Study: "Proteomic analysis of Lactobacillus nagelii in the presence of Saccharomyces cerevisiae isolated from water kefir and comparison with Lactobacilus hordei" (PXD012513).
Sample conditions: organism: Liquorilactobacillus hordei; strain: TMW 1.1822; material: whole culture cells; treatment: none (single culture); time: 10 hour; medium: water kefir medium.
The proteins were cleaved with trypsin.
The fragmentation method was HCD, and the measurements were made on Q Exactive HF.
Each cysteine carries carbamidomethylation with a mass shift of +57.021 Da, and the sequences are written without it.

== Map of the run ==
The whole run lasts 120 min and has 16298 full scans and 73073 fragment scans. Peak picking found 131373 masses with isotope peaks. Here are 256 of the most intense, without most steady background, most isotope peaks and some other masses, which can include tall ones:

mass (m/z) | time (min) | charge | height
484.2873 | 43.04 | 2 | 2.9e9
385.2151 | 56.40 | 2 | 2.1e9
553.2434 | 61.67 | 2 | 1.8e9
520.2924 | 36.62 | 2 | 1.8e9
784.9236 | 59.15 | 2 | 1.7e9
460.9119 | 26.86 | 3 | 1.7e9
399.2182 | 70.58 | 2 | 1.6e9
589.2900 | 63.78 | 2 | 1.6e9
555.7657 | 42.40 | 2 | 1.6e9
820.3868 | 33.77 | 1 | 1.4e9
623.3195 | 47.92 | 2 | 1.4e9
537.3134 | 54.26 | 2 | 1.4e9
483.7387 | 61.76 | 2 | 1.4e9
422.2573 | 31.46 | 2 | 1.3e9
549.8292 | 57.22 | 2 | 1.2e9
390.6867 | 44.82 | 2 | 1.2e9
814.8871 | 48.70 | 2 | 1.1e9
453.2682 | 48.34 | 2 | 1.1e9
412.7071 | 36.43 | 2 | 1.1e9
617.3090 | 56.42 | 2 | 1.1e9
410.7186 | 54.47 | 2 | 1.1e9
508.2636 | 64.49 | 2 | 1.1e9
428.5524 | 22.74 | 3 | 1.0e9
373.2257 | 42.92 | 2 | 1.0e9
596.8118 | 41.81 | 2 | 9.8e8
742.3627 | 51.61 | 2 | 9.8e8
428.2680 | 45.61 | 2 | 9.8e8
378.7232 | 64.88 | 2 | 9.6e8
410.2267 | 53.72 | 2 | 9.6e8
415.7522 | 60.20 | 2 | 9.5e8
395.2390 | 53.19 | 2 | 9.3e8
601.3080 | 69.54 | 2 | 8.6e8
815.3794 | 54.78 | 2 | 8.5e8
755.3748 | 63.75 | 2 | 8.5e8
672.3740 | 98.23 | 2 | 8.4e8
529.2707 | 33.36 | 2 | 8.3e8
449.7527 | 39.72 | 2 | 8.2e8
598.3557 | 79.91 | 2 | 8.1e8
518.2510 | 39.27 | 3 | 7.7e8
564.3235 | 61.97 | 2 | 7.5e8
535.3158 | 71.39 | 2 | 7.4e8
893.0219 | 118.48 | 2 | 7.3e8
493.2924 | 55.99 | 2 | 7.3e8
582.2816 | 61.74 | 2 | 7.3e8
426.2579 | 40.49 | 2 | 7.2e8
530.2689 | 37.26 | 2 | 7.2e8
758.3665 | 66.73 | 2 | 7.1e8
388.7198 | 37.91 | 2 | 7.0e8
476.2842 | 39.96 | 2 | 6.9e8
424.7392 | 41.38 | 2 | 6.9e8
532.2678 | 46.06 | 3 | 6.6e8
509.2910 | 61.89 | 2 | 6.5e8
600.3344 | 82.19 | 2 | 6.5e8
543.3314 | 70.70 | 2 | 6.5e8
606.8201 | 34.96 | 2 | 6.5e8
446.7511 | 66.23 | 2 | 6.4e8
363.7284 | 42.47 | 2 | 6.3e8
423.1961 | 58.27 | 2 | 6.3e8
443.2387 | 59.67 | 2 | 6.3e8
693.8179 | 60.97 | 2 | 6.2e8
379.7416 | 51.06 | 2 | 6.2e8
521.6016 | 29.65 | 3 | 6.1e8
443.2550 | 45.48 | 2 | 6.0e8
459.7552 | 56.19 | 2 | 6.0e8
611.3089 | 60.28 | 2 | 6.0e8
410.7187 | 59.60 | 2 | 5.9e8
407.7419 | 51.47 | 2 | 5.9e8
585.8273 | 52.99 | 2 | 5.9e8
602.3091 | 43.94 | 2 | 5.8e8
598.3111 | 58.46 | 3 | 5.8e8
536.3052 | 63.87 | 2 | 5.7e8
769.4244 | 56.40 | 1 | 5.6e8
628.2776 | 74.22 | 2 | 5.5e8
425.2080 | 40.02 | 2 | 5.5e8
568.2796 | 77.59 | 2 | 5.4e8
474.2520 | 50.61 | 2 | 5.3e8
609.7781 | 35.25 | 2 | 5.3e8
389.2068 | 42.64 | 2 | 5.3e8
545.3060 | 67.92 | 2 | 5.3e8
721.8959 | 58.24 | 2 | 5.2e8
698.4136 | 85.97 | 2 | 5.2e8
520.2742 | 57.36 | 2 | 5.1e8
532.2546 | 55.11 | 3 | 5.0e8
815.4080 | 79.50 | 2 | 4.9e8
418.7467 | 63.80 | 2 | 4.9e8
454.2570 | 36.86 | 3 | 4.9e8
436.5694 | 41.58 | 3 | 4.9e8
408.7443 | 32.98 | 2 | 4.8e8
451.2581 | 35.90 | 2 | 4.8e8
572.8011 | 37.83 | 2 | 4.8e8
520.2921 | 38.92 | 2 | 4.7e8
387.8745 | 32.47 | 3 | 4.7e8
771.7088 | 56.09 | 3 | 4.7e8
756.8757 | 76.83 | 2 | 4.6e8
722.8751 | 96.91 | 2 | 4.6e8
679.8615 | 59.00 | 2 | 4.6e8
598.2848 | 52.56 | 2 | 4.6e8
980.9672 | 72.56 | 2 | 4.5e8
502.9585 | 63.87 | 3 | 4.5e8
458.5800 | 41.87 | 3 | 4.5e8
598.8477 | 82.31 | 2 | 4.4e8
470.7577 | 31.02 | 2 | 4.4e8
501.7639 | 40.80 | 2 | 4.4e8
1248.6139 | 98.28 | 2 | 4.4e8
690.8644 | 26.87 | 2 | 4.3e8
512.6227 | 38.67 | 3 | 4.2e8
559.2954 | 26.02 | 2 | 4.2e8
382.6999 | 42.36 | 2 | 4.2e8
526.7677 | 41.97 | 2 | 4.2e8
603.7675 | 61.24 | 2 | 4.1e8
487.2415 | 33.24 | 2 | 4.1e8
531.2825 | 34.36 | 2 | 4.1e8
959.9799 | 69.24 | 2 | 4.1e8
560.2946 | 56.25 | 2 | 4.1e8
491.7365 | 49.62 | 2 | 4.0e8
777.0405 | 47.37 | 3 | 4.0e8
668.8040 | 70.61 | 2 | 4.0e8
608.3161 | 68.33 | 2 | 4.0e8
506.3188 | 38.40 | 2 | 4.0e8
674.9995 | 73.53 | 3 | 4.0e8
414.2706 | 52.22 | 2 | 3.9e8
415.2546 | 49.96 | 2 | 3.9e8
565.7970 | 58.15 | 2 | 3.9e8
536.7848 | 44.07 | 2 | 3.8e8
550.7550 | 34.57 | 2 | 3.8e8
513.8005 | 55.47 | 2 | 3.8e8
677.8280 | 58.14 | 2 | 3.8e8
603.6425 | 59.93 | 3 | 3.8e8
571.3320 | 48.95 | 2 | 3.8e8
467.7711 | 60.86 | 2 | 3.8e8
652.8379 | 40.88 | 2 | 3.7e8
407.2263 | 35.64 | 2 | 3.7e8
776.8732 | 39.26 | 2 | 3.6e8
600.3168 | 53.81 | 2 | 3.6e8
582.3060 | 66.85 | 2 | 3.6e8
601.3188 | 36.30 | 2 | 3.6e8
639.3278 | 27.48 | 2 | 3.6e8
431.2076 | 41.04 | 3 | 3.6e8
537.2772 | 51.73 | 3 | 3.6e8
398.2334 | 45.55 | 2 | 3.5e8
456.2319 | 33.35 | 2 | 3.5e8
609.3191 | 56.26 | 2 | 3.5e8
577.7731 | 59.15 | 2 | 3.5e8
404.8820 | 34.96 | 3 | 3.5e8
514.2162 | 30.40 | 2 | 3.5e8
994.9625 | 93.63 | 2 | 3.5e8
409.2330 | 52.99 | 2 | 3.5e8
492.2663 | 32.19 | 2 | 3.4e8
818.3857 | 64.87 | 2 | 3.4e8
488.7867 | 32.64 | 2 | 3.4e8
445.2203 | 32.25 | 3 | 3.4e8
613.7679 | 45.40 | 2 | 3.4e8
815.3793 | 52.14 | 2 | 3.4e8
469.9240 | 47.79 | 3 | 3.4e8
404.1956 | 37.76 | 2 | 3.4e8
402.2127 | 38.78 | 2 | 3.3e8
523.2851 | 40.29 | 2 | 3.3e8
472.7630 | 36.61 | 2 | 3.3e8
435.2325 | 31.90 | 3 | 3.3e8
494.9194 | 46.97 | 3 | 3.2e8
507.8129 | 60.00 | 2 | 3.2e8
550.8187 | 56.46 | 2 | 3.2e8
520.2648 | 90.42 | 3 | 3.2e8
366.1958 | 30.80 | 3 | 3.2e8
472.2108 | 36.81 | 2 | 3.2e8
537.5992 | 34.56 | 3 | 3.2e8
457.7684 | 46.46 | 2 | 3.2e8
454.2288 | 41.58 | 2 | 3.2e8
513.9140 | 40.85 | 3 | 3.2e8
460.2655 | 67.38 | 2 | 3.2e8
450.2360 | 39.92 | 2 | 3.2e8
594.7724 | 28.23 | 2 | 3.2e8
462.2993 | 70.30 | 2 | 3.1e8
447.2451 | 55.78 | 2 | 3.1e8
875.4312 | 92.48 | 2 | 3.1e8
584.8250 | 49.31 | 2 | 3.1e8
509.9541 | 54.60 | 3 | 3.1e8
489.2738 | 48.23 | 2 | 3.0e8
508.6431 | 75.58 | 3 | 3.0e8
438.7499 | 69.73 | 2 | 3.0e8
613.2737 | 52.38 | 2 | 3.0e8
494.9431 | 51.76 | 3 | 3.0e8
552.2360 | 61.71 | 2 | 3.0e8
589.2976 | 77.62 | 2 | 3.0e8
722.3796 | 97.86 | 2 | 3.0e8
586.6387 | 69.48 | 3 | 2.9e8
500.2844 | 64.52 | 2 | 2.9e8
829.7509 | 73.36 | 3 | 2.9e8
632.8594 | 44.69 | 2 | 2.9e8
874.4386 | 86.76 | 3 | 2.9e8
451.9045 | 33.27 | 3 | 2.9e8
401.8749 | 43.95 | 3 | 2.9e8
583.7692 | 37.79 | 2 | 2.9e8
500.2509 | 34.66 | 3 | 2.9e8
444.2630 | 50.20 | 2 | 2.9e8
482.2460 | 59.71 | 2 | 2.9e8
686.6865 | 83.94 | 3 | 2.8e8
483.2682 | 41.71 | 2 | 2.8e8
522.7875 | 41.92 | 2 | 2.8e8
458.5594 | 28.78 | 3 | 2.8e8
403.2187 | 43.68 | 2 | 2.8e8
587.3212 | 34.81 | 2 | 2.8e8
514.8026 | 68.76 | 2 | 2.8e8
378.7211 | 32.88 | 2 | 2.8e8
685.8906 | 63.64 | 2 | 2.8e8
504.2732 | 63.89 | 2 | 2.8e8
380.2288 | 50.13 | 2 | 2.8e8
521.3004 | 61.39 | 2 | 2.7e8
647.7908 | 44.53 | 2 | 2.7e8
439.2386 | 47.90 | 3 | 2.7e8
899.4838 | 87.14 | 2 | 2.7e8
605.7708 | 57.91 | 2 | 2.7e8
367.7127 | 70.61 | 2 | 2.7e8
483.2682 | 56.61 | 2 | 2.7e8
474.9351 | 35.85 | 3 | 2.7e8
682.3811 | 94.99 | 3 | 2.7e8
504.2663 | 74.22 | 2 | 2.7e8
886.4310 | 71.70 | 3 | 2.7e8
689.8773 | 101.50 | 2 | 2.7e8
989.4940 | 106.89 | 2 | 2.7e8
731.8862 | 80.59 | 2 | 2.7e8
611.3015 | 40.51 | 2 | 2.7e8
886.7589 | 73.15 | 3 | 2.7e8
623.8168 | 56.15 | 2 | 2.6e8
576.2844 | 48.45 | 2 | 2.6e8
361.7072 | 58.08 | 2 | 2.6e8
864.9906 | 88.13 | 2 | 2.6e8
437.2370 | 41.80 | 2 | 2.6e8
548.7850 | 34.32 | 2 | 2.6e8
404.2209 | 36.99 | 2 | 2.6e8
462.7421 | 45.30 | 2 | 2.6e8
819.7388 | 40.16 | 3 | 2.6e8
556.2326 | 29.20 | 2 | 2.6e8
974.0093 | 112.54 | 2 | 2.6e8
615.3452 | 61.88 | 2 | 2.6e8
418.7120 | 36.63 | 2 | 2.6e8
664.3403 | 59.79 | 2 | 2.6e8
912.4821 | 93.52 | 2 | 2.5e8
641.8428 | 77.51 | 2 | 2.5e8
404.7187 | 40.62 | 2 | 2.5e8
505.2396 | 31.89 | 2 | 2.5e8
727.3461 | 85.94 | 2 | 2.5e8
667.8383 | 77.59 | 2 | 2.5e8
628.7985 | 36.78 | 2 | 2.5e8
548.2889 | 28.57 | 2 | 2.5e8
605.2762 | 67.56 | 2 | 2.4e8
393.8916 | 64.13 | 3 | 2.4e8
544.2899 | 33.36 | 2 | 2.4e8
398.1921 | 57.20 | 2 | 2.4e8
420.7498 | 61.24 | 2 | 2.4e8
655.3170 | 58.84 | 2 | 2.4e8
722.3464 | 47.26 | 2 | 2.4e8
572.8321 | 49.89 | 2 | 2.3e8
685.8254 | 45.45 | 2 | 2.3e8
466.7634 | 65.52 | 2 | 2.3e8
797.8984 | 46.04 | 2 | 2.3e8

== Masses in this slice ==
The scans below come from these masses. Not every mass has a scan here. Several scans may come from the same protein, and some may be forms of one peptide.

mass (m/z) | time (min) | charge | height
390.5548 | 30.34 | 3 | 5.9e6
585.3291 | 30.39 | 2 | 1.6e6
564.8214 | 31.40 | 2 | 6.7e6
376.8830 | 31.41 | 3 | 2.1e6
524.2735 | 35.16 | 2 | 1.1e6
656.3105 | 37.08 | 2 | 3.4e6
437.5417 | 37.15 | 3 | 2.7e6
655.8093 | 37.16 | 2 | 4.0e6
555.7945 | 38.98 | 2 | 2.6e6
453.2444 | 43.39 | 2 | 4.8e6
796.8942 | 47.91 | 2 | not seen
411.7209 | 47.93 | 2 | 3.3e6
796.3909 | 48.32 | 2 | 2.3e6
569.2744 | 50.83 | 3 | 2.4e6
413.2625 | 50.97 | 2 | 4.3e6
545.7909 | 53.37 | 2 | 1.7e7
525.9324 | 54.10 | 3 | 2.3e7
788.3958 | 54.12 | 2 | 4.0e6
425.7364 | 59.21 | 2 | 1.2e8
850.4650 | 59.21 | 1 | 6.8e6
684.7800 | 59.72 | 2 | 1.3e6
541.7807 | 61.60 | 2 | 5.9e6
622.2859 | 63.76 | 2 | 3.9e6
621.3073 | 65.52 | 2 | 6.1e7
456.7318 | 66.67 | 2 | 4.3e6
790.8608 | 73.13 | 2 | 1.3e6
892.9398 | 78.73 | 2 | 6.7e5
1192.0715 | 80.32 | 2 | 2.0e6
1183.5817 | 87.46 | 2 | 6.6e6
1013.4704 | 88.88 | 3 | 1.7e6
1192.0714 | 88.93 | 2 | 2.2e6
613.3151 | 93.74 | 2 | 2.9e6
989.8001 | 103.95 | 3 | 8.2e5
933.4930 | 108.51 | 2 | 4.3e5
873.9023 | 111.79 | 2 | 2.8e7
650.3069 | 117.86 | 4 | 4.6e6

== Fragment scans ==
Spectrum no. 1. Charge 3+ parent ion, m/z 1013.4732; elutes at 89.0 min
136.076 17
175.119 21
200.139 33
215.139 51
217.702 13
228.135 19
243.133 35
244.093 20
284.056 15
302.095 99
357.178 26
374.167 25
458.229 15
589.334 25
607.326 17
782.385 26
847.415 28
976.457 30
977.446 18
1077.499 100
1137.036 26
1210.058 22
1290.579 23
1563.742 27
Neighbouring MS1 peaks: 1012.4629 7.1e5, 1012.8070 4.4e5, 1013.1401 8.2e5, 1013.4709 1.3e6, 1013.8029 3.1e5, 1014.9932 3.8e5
Ranking:
* LENTCFGTVNHEAPFELTEEESEVVR picked at isotope +2: 55%
* LENTCFGTVN(deam)HEAPFELTEEESEVVR picked at isotope +1: 30%
Either deamidation, or the instrument picked a heavier isotope.
Marked peaks, assuming the first:
175.119,y1+
215.139,a2+
243.133,b2+
244.093,internal-EN
357.178,b3+
458.229,b4+
589.334,y5+
782.385,y13++
847.415,y7+
976.457,y8+
1077.499,y9+
1210.058,y21++
1563.742,y13+

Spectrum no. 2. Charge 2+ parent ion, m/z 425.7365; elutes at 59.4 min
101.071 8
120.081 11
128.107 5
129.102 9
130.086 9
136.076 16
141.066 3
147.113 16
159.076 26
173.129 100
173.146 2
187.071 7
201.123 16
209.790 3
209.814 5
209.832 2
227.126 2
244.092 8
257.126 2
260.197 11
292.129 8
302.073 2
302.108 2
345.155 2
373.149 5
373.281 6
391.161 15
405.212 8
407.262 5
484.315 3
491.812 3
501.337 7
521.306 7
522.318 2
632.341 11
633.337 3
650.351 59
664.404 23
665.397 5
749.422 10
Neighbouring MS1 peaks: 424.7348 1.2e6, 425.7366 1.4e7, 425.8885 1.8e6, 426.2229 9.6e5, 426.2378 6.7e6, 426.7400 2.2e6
Ranking:
* TVENFLK: 99%
Marked peaks:
120.081,immonium F
129.102,y1-H2O+
130.086,y1-NH3+
147.113,y1+
173.129,a2+
201.123,b2+
244.092,internal-EN
260.197,y2+
373.149,internal-ENF-H2O
391.161,internal-ENF
407.262,y3+
521.306,y4+
632.341,y5-H2O+
650.351,y5+
749.422,y6+

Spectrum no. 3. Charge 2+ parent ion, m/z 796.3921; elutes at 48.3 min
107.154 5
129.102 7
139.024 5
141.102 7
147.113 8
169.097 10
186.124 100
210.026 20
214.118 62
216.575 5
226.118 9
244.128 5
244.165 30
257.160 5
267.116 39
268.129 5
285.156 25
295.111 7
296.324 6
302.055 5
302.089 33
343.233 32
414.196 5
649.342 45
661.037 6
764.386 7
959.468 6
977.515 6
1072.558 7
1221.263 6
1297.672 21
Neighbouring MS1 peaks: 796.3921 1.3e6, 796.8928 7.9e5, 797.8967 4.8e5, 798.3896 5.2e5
Ranking:
* M(ox)FPQLEENKTNPK: 90%
Marked peaks:
129.102,y1-H2O+
147.113,y1+
244.165,y2+
267.116,a2+
295.111,b2+
649.342,y11++
959.468,y8+
1072.558,y9+
1297.672,y11+

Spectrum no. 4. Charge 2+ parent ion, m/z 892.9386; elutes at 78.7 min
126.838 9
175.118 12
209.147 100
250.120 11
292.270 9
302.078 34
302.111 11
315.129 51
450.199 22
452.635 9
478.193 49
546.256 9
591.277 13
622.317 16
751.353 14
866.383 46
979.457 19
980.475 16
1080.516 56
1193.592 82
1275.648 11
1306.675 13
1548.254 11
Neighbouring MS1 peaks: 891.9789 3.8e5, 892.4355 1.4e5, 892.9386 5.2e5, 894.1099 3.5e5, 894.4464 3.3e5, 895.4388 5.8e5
Ranking:
* AENYILTIDEGTTSTR picked at isotope +1: 99%
Marked peaks:
175.118,y1+
315.129,b3+
450.199,a4+
478.193,b4+
591.277,b5+
622.317,y6+
751.353,y7+
866.383,y8+
979.457,y9+
1080.516,y10+
1193.592,y11+
1306.675,y12+

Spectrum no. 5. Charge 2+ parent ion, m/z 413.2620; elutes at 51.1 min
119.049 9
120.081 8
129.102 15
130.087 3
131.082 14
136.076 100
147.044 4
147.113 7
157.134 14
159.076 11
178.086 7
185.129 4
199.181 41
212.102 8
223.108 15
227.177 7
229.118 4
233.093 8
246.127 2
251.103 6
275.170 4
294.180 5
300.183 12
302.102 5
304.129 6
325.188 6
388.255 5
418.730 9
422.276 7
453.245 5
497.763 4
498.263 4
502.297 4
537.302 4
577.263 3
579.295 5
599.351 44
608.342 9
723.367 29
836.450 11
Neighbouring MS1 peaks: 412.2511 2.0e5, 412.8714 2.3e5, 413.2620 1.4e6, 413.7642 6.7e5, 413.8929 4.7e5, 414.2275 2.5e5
Ranking:
* LIPNIQK: 95%
Marked peaks:
129.102,y1-H2O+
130.087,y1-NH3+
147.113,y1+
199.181,a2+
227.177,b2+
275.170,y2+
300.183,y5++
325.188,internal-IPN
388.255,y3+
453.245,internal-PNIQ
502.297,y4+
599.351,y5+

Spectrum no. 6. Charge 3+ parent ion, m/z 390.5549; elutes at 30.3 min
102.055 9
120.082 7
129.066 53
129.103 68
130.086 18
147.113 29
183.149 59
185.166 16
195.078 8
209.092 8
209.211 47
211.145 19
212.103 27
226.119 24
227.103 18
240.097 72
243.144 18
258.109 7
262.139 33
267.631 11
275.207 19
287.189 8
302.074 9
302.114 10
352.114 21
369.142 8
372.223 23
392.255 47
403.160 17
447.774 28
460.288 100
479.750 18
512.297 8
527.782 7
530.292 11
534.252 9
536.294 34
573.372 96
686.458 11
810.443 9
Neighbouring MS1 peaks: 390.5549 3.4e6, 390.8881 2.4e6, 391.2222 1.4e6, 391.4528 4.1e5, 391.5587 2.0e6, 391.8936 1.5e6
Ranking:
* EQEPILANKK: 99%
Marked peaks:
102.055,a1+
129.103,y1-H2O+
130.086,y1-NH3+
147.113,y1+
183.149,internal-PI-CO
209.092,internal-EP-H2O
211.145,internal-PI
227.103,internal-EP
240.097,b2-H2O+
243.144,internal-NK
258.109,b2+
275.207,y2+
287.189,y5++
369.142,b3-H2O+
372.223,y3-NH3+
392.255,y7++
447.774,y8-H2O++
460.288,y4+
512.297,y9-NH3++
573.372,y5+
686.458,y6+

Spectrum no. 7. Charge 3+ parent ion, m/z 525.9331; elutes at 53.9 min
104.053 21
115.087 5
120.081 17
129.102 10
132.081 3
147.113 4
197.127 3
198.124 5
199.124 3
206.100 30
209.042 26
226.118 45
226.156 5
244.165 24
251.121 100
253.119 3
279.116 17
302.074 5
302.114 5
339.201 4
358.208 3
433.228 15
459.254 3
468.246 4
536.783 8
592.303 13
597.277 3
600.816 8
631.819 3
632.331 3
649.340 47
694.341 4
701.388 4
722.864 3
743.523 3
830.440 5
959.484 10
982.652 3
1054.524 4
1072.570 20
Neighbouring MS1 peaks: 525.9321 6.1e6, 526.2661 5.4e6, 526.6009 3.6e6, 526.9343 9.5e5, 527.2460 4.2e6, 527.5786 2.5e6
Relative to scan 3, this peptide measures about 15.99 Da lighter. Recurring here: scan 3's y1+, y2+, y8+, y9+ and y11++. Shifted by that mass: scan 3's b2+ to 279.116.
Ranking:
* MFPQLEENKTNPK: 99%
Marked peaks:
104.053,immonium M
120.081,immonium F
129.102,y1-H2O+
147.113,y1+
198.124,internal-PQ-CO
226.118,internal-PQ
226.156,y2-H2O+
244.165,y2+
251.121,a2+
279.116,b2+
339.201,internal-PQL
358.208,y3+
433.228,y11+++
459.254,y4+
468.246,internal-PQLE
536.783,y9++
592.303,y10-NH3++
600.816,y10++
649.340,y11++
701.388,y6+
722.864,y12++
830.440,y7+
959.484,y8+
1072.570,y9+

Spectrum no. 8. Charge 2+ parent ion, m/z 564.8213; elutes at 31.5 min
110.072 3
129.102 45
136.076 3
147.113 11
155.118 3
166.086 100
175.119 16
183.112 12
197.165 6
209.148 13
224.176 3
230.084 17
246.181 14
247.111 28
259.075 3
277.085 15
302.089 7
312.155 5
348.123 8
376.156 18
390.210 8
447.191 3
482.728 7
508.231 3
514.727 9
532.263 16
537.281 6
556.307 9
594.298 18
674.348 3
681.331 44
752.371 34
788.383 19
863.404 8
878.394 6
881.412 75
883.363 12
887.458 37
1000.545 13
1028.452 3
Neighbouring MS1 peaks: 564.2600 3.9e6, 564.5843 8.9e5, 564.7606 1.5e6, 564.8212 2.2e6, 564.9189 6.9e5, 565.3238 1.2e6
Ranking:
* KIVNQELER: 99%
Marked peaks:
175.119,y1+
224.176,b2-H2O+
556.307,parent-NH3++
674.348,y5+
788.383,y6+
887.458,y7+
1000.545,y8+
Looks chimeric with: VM(ox)EASGFSQR (2+), giving b2+ 247.111, b3+ 376.156, y3+ 390.210, b4+ 447.191, y4+ 537.281, y5+ 594.298, y6+ 681.331, y7+ 752.371, y8+ 881.412, y9+ 1028.452

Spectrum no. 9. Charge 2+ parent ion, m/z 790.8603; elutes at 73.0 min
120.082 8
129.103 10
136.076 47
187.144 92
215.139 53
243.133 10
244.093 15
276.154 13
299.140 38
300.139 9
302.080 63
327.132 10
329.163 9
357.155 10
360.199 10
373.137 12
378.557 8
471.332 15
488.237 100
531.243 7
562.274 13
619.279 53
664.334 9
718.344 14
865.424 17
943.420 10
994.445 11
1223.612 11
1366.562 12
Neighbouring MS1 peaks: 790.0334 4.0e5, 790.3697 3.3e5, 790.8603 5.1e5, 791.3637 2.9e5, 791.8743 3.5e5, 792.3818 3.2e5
Ranking:
* TLENEEFVMPDEK: 99%
Marked peaks:
120.082,immonium F
129.103,y1-H2O+
187.144,a2+
215.139,b2+
243.133,internal-LE
244.093,internal-EN
276.154,y2+
373.137,internal-ENE
488.237,y4+
619.279,y5+
718.344,y6+
865.424,y7+
994.445,y8+
1366.562,y11+

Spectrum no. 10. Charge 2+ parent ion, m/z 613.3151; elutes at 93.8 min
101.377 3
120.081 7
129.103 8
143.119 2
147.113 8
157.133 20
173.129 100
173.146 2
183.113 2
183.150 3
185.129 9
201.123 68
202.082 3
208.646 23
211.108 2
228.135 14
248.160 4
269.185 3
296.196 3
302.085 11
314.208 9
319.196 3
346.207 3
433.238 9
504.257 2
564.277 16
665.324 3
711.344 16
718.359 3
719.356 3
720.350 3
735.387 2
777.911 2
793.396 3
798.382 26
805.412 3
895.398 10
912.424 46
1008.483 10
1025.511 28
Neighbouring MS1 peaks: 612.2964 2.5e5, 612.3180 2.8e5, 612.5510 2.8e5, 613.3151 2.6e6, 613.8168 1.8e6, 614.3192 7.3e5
Ranking:
* SLLNSFMNATK: 99%
Marked peaks:
120.081,immonium F
129.103,y1-H2O+
147.113,y1+
173.129,a2+
183.113,b2-H2O+
201.123,b2+
202.082,internal-NS
228.135,internal-LN
248.160,y2+
296.196,b3-H2O+
314.208,b3+
319.196,y3+
433.238,y4+
504.257,y9-H2O++
564.277,y5+
711.344,y6+
793.396,b7+
798.382,y7+
895.398,y8-NH3+
912.424,y8+
1008.483,y9-NH3+
1025.511,y9+

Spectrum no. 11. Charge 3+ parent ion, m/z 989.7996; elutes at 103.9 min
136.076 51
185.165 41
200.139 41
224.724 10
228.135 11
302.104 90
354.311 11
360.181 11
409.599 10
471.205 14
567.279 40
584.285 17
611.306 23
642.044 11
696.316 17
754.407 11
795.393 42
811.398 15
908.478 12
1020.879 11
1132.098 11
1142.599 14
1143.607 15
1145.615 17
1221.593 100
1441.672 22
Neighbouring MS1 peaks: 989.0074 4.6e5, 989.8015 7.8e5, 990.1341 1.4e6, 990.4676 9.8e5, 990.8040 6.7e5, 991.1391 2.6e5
Ranking:
* NLPNQMIEQMQQAGYPSEIVEEYQK: 90%
Marked peaks:
136.076,immonium Y
200.139,a2+
228.135,b2+
567.279,b5+
584.285,internal-PNQMI
611.306,y10++
696.316,y5+
795.393,y6+
811.398,b7+
908.478,y7+
1221.593,y10+
1441.672,y12+

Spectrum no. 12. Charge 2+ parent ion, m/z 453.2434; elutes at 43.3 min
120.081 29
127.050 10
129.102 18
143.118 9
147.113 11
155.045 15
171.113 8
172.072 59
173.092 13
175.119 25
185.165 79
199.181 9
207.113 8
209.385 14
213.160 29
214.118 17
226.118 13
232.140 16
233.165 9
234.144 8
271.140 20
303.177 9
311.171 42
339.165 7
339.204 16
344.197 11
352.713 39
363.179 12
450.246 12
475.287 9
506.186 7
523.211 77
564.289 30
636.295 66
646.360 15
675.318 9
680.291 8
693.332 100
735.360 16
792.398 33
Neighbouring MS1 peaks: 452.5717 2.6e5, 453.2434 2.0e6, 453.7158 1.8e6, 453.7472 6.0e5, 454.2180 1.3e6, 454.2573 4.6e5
Ranking:
* IVENFAGR: 99%
Marked peaks:
120.081,immonium F
175.119,y1+
185.165,a2+
213.160,b2+
232.140,y2+
303.177,y3+
450.246,y4+
564.289,y5+
675.318,y6-H2O+
693.332,y6+
792.398,y7+
Looks chimeric with: GNVICMGR (2+), giving b2+ 172.072, b3+ 271.140, y3+ 363.179, y4+ 523.211, y5+ 636.295, y6+ 735.360

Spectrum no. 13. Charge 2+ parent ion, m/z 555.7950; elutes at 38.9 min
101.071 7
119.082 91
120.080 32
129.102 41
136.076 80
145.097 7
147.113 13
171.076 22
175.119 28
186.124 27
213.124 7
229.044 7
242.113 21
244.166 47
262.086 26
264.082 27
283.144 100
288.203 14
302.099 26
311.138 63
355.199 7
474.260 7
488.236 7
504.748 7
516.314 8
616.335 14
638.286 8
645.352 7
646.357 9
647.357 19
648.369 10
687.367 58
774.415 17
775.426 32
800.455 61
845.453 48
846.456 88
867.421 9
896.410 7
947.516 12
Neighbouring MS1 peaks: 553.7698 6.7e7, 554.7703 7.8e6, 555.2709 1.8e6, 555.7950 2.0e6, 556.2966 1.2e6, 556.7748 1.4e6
Ranking:
* YFIAKDEPK: 99%
Marked peaks:
120.080,immonium F
129.102,y1-H2O+
136.076,immonium Y
147.113,y1+
244.166,y2+
283.144,a2+
311.138,b2+
355.199,y3-H2O+
474.260,y8++
488.236,y4+
616.335,y5+
687.367,y6+
800.455,y7+
867.421,b7+
947.516,y8+

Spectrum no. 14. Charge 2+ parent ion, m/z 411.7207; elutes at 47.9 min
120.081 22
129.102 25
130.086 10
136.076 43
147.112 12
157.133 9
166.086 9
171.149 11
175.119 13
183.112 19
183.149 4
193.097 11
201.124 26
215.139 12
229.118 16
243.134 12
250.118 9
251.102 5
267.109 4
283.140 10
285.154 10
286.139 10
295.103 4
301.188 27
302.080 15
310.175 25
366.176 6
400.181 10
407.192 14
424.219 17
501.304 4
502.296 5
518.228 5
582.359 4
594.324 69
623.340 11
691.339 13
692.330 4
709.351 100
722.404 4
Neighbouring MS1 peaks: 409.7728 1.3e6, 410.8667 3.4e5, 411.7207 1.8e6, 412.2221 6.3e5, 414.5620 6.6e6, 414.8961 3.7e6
Ranking:
* IDGLNYK: 99%
Marked peaks:
129.102,y1-H2O+
130.086,y1-NH3+
136.076,immonium Y
147.112,y1+
201.124,a2+
229.118,b2+
285.154,internal-GLN
286.139,b3+
310.175,y2+
400.181,internal-DGLN
407.192,y3-NH3+
424.219,y3+
594.324,y5+
691.339,y6-H2O+
692.330,y6-NH3+
709.351,y6+

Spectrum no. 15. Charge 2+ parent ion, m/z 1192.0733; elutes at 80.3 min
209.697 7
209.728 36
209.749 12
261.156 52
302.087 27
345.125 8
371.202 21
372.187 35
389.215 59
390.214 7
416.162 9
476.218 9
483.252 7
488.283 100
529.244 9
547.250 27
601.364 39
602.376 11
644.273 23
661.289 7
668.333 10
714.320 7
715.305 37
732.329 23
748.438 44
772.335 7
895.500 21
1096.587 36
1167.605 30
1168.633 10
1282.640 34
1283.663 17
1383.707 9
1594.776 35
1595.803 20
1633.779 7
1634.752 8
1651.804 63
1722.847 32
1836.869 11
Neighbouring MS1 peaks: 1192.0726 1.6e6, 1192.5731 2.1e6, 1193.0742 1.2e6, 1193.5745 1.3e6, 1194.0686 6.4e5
Ranking:
* GALSM(ox)ANAGPNTN(deam)GSQFFIVQNK: 98%
Marked peaks:
261.156,y2+
371.202,y3-H2O+
372.187,y3-NH3+
389.215,y3+
476.218,b5+
483.252,b6-CH4SO+
488.283,y4+
529.244,b6-H2O+
547.250,b6+
601.364,y5+
644.273,b7-NH3+
661.289,b7+
668.333,b8-CH4SO+
714.320,b8-H2O+
715.305,b8-NH3+
732.329,b8+
748.438,y6+
772.335,b9-NH3+
895.500,y7+
1167.605,y10+
1282.640,y11+
1383.707,y12+
1594.776,y14+
1633.779,y15-H2O+
1634.752,y15-NH3+
1651.804,y15+
1722.847,y16+
1836.869,y17+

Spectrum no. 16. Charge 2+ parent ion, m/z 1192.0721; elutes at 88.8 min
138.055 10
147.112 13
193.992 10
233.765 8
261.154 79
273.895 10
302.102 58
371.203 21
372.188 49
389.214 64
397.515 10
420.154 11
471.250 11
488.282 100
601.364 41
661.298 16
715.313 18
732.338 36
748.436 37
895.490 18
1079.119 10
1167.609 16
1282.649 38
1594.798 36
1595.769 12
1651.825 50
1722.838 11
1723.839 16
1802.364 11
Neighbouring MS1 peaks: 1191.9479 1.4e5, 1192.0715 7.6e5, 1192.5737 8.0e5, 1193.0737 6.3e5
Same precursor as scan 15, but 9 min later. Recurring here: scan 15's y5+, y6+, y7+, y10+, y11+, y14+, y15+ and y16+.
Ranking:
* GALSM(ox)ANAGPNTN(deam)GSQFFIVQNK: 95%
Marked peaks:
147.112,y1+
261.154,y2+
371.203,y3-H2O+
372.188,y3-NH3+
389.214,y3+
420.154,internal-SM(ox)AN
471.250,y4-NH3+
488.282,y4+
601.364,y5+
661.298,b7+
715.313,b8-NH3+
732.338,b8+
748.436,y6+
895.490,y7+
1167.609,y10+
1282.649,y11+
1594.798,y14+
1651.825,y15+
1722.838,y16+
1723.839,y16+ iso1

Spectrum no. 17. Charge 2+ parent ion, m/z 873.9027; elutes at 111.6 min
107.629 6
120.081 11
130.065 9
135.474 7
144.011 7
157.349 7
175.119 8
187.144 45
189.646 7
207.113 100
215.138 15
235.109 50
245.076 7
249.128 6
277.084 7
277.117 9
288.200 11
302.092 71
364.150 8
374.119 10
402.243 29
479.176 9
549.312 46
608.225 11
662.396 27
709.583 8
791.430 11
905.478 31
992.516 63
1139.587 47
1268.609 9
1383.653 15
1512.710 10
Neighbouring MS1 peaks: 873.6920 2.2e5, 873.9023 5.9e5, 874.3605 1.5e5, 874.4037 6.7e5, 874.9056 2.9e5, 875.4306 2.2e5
Ranking:
* SFEDEFSNELFNLR: 99%
Marked peaks:
120.081,immonium F
175.119,y1+
207.113,a2+
235.109,b2+
245.076,internal-ED
277.117,internal-FE
288.200,y2+
364.150,b3+
374.119,internal-EDE
402.243,y3+
479.176,b4+
549.312,y4+
608.225,b5+
662.396,y5+
791.430,y6+
905.478,y7+
992.516,y8+
1139.587,y9+
1268.609,y10+
1383.653,y11+
1512.710,y12+

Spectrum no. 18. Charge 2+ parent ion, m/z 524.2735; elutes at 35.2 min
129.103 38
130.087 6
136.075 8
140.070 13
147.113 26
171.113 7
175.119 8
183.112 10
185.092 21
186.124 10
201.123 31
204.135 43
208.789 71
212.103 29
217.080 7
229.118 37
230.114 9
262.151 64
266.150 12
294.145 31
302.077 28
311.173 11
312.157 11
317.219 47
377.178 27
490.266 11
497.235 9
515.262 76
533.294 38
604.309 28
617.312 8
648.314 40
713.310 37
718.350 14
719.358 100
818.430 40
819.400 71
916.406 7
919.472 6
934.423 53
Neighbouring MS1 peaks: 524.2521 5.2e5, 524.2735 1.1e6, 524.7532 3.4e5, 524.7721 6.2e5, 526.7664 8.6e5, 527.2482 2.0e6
Ranking:
* QTVADTDIGK: 90%
Marked peaks:
129.103,y1-H2O+
130.087,y1-NH3+
147.113,y1+
171.113,internal-VA
183.112,internal-TV-H2O
186.124,y2-H2O+
201.123,internal-TV
204.135,y2+
212.103,b2-H2O+
217.080,internal-DT
230.114,b2+
311.173,b3-H2O+
312.157,b3-NH3+
317.219,y3+
497.235,b5-H2O+
515.262,parent-H2O++
533.294,y5+
648.314,y6+
713.310,b7-H2O+
719.358,y7+
818.430,y8+
919.472,y9+
Looks chimeric with: IDTNNLDSR (2+), giving y1+ 175.119, b2+ 229.118, y2+ 262.151, y3+ 377.178, y4+ 490.266, y5+ 604.309, y6+ 718.350, y7+ 819.400, y8+ 934.423

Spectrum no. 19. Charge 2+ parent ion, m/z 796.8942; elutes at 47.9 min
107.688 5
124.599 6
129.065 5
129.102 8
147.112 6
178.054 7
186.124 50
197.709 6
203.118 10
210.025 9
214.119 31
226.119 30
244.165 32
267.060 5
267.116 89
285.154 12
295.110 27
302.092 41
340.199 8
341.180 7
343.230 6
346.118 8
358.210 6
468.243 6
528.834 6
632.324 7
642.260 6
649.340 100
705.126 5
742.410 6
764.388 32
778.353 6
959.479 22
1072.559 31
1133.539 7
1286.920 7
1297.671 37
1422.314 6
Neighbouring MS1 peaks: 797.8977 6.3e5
Ranking:
* M(ox)FPQLEENKTNPK picked at isotope +1: 99%
Marked peaks:
129.102,y1-H2O+
147.112,y1+
226.119,internal-PQ
244.165,y2+
267.116,a2+
295.110,b2+
340.199,y3-H2O+
341.180,y3-NH3+
358.210,y3+
468.243,internal-PQLE
649.340,y11++
764.388,parent-CH4SO++
959.479,y8+
1072.559,y9+
1133.539,b9+
1297.671,y11+

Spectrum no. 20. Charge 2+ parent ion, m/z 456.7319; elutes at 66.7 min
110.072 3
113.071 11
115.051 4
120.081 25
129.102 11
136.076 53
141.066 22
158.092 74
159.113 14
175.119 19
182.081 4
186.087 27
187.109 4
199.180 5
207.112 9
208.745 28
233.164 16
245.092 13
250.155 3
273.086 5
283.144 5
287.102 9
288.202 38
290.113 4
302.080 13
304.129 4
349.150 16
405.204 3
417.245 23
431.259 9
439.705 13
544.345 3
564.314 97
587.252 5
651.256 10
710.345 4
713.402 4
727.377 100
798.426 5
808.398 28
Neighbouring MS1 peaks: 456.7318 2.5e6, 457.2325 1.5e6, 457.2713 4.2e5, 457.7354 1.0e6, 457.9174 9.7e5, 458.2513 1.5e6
Ranking:
* NAYFELR: 99%
Marked peaks:
120.081,immonium F
136.076,immonium Y
158.092,a2+
175.119,y1+
186.087,b2+
288.202,y2+
349.150,b3+
417.245,y3+
564.314,y4+
710.345,y5-NH3+
727.377,y5+

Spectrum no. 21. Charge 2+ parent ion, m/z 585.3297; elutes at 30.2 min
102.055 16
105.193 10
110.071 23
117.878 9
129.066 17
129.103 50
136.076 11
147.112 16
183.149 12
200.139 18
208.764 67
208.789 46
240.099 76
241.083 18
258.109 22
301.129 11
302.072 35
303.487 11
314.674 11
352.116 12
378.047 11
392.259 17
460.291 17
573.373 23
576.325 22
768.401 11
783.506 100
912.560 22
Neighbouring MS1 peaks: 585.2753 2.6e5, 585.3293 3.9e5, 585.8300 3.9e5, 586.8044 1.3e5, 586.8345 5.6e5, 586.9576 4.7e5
Same neutral mass as scan 6, in a different charge state and at about the same time. The peaks in common include that scan's b2+, y1+, y4+, y5+ and y7++.
Ranking:
* EQEPILANKK: 99%
Marked peaks:
102.055,a1+
129.103,y1-H2O+
147.112,y1+
240.099,b2-H2O+
241.083,b2-NH3+
258.109,b2+
392.259,y7++
460.291,y4+
573.373,y5+
576.325,parent-H2O++
783.506,y7+
912.560,y8+

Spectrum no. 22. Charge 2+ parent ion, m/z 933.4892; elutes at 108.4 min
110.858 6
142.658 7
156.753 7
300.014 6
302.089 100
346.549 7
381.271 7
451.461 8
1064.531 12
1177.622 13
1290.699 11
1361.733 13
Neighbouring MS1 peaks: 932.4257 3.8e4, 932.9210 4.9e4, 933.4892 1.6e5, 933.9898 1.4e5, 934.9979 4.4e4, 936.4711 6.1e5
Ranking:
* YNNLAIIEEAYGINLR: 90%
Marked peaks:
1064.531,y9+
1177.622,y10+
1290.699,y11+
1361.733,y12+

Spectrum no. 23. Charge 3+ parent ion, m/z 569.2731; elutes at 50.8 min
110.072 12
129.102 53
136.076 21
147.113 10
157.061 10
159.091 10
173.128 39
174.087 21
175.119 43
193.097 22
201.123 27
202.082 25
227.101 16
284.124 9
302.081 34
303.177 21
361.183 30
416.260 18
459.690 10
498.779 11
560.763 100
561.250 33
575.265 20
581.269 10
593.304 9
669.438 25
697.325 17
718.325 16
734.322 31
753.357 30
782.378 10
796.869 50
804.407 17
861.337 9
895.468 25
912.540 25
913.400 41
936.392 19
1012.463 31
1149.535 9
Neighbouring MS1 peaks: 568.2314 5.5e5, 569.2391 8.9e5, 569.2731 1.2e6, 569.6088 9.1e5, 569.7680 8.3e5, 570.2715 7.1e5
Ranking:
* LSGGEIHVTDYSNASR: 90%
Marked peaks:
110.072,immonium H
136.076,immonium Y
173.128,a2+
175.119,y1+
201.123,b2+
202.082,internal-SGG
575.265,y10++
697.325,y6+
753.357,y14++
796.869,y15++
913.400,y8+
1012.463,y9+
1149.535,y10+

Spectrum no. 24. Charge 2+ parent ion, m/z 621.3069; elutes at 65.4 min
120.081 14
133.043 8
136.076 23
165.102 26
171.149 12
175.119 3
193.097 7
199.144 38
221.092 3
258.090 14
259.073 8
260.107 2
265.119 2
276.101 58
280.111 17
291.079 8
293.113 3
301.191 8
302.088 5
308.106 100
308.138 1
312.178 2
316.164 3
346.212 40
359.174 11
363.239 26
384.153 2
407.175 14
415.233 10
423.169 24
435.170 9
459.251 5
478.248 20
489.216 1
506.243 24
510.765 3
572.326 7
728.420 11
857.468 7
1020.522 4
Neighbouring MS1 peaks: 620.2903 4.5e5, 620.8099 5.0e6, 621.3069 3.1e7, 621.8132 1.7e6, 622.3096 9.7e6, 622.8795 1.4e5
Ranking:
* GYYEGVIFHR picked at isotope +1: 90%
Marked peaks:
120.081,immonium F
136.076,immonium Y
175.119,y1+
193.097,a2+
221.092,b2+
312.178,y2+
384.153,b3+
459.251,y3+
510.765,y8++
572.326,y4+
728.420,y6+
857.468,y7+
1020.522,y8+

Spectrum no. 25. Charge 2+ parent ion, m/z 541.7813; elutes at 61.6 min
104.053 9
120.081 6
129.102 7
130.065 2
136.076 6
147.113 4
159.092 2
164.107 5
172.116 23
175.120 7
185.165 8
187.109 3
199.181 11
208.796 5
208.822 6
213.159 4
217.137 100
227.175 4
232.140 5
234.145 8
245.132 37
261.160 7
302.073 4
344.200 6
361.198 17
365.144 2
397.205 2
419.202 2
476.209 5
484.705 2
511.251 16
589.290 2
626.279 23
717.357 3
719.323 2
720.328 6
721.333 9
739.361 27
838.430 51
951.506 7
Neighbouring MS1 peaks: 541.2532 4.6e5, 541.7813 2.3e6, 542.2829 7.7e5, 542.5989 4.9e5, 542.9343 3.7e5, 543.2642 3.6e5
Ranking:
* MIVIDGGYSK: 99%
Marked peaks:
104.053,immonium M
129.102,y1-H2O+
136.076,immonium Y
147.113,y1+
185.165,internal-IV-CO
213.159,internal-IV
217.137,a2+
234.145,y2+
245.132,b2+
344.200,b3+
365.144,internal-GGYS
397.205,y3+
511.251,y5+
626.279,y6+
739.361,y7+
838.430,y8+
951.506,y9+

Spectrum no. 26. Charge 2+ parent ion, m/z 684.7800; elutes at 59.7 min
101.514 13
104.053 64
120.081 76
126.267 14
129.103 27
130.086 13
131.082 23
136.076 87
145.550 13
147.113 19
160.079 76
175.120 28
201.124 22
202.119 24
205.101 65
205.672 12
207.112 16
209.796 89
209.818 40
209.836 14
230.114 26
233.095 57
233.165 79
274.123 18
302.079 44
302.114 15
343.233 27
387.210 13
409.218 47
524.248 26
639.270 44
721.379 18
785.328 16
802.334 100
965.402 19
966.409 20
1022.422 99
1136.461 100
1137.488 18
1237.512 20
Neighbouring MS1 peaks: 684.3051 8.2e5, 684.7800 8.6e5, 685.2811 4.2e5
Ranking:
* MTNGYYDDFSR: 99%
Marked peaks:
104.053,immonium M
120.081,immonium F
136.076,immonium Y
175.120,y1+
205.101,a2+
233.095,b2+
409.218,y3+
524.248,y4+
639.270,y5+
802.334,y6+
965.402,y7+
966.409,y7+ iso1
1022.422,y8+
1136.461,y9+
1237.512,y10+

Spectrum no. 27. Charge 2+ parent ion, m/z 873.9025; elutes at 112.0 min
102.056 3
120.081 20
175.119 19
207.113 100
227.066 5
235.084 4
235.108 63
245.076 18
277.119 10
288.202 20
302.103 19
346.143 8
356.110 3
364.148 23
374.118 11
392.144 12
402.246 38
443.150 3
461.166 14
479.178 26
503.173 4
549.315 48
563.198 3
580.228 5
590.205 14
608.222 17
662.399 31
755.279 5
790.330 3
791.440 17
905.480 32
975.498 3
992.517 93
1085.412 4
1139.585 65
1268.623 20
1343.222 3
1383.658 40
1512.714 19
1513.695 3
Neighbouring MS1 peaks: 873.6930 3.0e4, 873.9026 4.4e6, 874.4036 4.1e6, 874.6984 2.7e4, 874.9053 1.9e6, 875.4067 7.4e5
Same precursor as scan 17 and at about the same time. The peaks in common include that scan's y5+, y6+, y7+, y8+, y9+, y10+, y11+ and y12+.
Ranking:
* SFEDEFSNELFNLR: 99%
Marked peaks:
102.056,immonium E
120.081,immonium F
175.119,y1+
207.113,a2+
227.066,internal-ED-H2O
235.108,b2+
245.076,internal-ED
277.119,internal-FE
288.202,y2+
346.143,b3-H2O+
356.110,internal-EDE-H2O
364.148,b3+
374.118,internal-EDE
392.144,internal-FED
402.246,y3+
461.166,b4-H2O+
479.178,b4+
549.315,y4+
580.228,a5+
590.205,b5-H2O+
608.222,b5+
662.399,y5+
791.440,y6+
905.480,y7+
975.498,y8-NH3+
992.517,y8+
1085.412,b9+
1139.585,y9+
1268.623,y10+
1383.658,y11+
1512.714,y12+

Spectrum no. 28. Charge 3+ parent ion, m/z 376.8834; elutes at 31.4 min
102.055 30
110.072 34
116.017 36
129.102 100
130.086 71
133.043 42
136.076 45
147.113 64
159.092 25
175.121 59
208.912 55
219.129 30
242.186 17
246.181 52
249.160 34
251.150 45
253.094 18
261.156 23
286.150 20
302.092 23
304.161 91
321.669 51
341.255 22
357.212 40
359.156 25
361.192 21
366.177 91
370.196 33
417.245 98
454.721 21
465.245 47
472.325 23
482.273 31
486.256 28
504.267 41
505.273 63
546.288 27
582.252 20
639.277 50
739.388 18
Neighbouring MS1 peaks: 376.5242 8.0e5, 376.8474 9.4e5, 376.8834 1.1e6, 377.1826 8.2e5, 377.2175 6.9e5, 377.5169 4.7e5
Ranking:
* KIVNQELER: 99%
Marked peaks:
102.055,immonium E
175.121,y1+
242.186,b2+
286.150,y2-H2O+
304.161,y2+
341.255,b3+
417.245,y3+
546.288,y4+

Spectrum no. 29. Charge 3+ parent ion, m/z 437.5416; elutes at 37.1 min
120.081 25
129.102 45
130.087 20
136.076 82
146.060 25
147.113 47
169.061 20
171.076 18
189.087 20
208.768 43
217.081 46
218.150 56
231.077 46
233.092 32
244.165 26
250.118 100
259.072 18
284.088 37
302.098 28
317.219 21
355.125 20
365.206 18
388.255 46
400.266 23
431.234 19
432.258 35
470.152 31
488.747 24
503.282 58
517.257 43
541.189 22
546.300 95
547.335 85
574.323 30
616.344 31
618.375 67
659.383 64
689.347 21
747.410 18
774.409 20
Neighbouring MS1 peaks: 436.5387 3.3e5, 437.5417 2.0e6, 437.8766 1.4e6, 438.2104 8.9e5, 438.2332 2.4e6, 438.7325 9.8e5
Ranking:
* NYGDNEAFRPK: 99%
Marked peaks:
120.081,immonium F
129.102,y1-H2O+
130.087,y1-NH3+
136.076,immonium Y
147.113,y1+
244.165,y2+
250.118,a2+
365.206,y6-H2O++
400.266,y3+
431.234,y7++
488.747,y8++
517.257,y9++
547.335,y4+
618.375,y5+
747.410,y6+
Looks chimeric with: TDINGLSR (2+), giving b2+ 217.081, y4+ 432.258, y5+ 546.300, y6+ 659.383, y7+ 774.409

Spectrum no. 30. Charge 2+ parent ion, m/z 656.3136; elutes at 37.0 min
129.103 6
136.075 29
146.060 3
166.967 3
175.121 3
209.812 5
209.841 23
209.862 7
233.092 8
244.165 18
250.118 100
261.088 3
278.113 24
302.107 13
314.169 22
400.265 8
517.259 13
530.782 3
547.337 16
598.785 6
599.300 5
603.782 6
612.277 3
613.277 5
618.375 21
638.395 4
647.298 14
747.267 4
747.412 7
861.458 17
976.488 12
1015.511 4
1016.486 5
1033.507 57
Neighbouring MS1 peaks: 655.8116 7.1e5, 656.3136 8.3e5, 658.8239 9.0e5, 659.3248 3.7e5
Ranking:
* NYGDNEAFRPK picked at isotope +1: 99%
Marked peaks:
129.103,y1-H2O+
136.075,immonium Y
244.165,y2+
250.118,a2+
261.088,b2-NH3+
278.113,b2+
400.265,y3+
517.259,y9++
547.337,y4+
598.785,y10++
618.375,y5+
647.298,parent-NH3++
747.267,b7-NH3+
747.412,y6+
861.458,y7+
976.488,y8+
1015.511,y9-H2O+
1016.486,y9-NH3+
1033.507,y9+

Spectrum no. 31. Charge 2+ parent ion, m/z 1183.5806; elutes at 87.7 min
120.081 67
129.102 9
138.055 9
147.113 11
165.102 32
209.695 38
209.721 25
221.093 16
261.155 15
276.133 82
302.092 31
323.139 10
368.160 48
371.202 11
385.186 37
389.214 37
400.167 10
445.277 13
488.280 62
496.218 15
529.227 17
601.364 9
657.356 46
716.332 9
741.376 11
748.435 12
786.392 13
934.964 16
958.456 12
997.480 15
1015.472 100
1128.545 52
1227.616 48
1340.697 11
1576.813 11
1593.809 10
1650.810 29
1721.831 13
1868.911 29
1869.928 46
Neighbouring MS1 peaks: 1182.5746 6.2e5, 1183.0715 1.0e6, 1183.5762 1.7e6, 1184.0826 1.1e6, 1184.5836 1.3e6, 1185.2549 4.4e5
Compared with scan 16, the neutral mass is about 16.98 Da lighter. The peaks in common include that scan's y1+, y2+, y3+, y4+, y5+ and y6+.
Ranking:
* GALSMANAGPNTNGSQFFIVQNK: 90%
Marked peaks:
120.081,immonium F
129.102,y1-H2O+
147.113,y1+
261.155,y2+
371.202,y3-H2O+
389.214,y3+
488.280,y4+
601.364,y5+
716.332,b8+
748.435,y6+
1593.809,y14+
1650.810,y15+
1721.831,y16+

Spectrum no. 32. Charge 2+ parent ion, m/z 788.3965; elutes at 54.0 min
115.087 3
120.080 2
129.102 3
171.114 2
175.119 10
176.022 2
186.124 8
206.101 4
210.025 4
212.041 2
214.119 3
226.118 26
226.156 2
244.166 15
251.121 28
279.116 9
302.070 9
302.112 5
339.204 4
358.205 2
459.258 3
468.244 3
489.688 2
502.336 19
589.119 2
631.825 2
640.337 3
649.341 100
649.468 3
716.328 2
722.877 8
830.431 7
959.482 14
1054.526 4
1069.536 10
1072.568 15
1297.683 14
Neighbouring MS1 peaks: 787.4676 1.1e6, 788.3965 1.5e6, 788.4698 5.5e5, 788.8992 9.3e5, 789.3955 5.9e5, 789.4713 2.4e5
The same neutral mass as scan 7, in a different charge state and at about the same time. Shared peaks include that scan's y2+, y3+, y4+, y7+, y8+, y9+, y11++ and y12++.
Ranking:
* MFPQLEENKTNPK: 99%
Marked peaks:
120.080,immonium F
129.102,y1-H2O+
226.118,internal-PQ
226.156,y2-H2O+
244.166,y2+
251.121,a2+
279.116,b2+
339.204,internal-PQL
358.205,y3+
459.258,y4+
468.244,internal-PQLE
640.337,y11-H2O++
649.341,y11++
722.877,y12++
830.431,y7+
959.482,y8+
1072.568,y9+
1297.683,y11+

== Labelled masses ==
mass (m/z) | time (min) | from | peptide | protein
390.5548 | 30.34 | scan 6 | EQEPILANKK | fbp
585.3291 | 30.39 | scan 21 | EQEPILANKK | fbp
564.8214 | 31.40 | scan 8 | KIVNQELER | fbp
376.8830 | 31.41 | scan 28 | KIVNQELER | fbp
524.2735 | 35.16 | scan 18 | QTVADTDIGK | fbp
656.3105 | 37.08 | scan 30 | NYGDNEAFRPK picked at isotope +1 | fbp
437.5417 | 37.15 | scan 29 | NYGDNEAFRPK | fbp
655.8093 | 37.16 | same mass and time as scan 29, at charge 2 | NYGDNEAFRPK | fbp
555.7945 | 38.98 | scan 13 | YFIAKDEPK | fbp
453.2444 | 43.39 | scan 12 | IVENFAGR | fbp
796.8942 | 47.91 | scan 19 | M(ox)FPQLEENKTNPK picked at isotope +1 | Peptidyl-prolyl cis-trans isomerase (A0A3S6QV64)
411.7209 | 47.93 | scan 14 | IDGLNYK | fbp
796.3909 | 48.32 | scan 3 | M(ox)FPQLEENKTNPK | Peptidyl-prolyl cis-trans isomerase (A0A3S6QV64)
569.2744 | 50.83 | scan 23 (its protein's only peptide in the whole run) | LSGGEIHVTDYSNASR | glpK (rests on one peptide)
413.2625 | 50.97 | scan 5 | LIPNIQK | AI-2E family transporter (A0A3Q8CKM3)
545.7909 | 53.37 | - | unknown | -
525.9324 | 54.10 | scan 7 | MFPQLEENKTNPK | Peptidyl-prolyl cis-trans isomerase (A0A3S6QV64)
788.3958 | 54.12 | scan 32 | MFPQLEENKTNPK | Peptidyl-prolyl cis-trans isomerase (A0A3S6QV64)
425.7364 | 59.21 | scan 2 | TVENFLK | Peptidyl-prolyl cis-trans isomerase (A0A3S6QV64)
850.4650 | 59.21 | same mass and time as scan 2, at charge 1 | TVENFLK | Peptidyl-prolyl cis-trans isomerase (A0A3S6QV64)
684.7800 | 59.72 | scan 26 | MTNGYYDDFSR | AI-2E family transporter (A0A3Q8CKM3)
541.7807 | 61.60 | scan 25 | MIVIDGGYSK | fbp
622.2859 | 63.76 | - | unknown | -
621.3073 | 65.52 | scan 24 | GYYEGVIFHR picked at isotope +1 | Peptidyl-prolyl cis-trans isomerase (A0A3S6QV64)
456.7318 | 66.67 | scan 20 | NAYFELR | fbp
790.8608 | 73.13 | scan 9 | TLENEEFVMPDEK | fbp
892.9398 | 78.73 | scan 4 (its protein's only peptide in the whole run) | AENYILTIDEGTTSTR picked at isotope +1 | glpK (rests on one peptide)
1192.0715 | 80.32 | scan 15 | GALSM(ox)ANAGPNTN(deam)GSQFFIVQNK | Peptidyl-prolyl cis-trans isomerase (A0A3S6QV64)
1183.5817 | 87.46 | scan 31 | GALSMANAGPNTNGSQFFIVQNK | Peptidyl-prolyl cis-trans isomerase (A0A3S6QV64)
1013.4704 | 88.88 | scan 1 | LENTCFGTVNHEAPFELTEEESEVVR picked at isotope +2 (uncertain) | fbp
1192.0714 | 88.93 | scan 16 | GALSM(ox)ANAGPNTN(deam)GSQFFIVQNK | Peptidyl-prolyl cis-trans isomerase (A0A3S6QV64)
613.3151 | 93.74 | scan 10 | SLLNSFMNATK | fbp
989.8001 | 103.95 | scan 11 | NLPNQMIEQMQQAGYPSEIVEEYQK | Peptidyl-prolyl cis-trans isomerase (A0A3S6QV64)
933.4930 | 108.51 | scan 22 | YNNLAIIEEAYGINLR | fbp
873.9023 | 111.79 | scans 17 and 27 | SFEDEFSNELFNLR | Peptidyl-prolyl cis-trans isomerase (A0A3S6QV64)
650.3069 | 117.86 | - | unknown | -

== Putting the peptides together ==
- Scans 1, 6, 8, 9, 10, 12, 13, 14, 18, 20, 21, 22, 25, 28, 29 and 30: 13 peptides of Fructose-1,6-bisphosphatase class 3 (fbp, A0A3Q8CA83, Liquorilactobacillus hordei). These scans cover residues 64-71, 250-265, 274-297, 345-388, 488-496, 501-507, 539-558 and 604-622 of its 640 residues.
- Scans 2, 3, 7, 11, 15, 16, 17, 19, 24, 27, 31 and 32: 6 peptides of Peptidyl-prolyl cis-trans isomerase (BSQ49_08180, A0A3S6QV64, Liquorilactobacillus hordei). These scans cover residues 1-13, 35-41, 46-55 and 81-142 of its 190 residues.
- Scans 4 and 23: 2 peptides of Glycerol kinase (glpK, A0A3S6QLU8, Liquorilactobacillus hordei). These scans cover residues 2-17 and 173-188 of its 502 residues.
- Scans 5 and 26: 2 peptides of AI-2E family transporter (BSQ49_08810, A0A3Q8CKM3, Liquorilactobacillus hordei). These scans cover residues 124-134 and 200-206 of its 376 residues.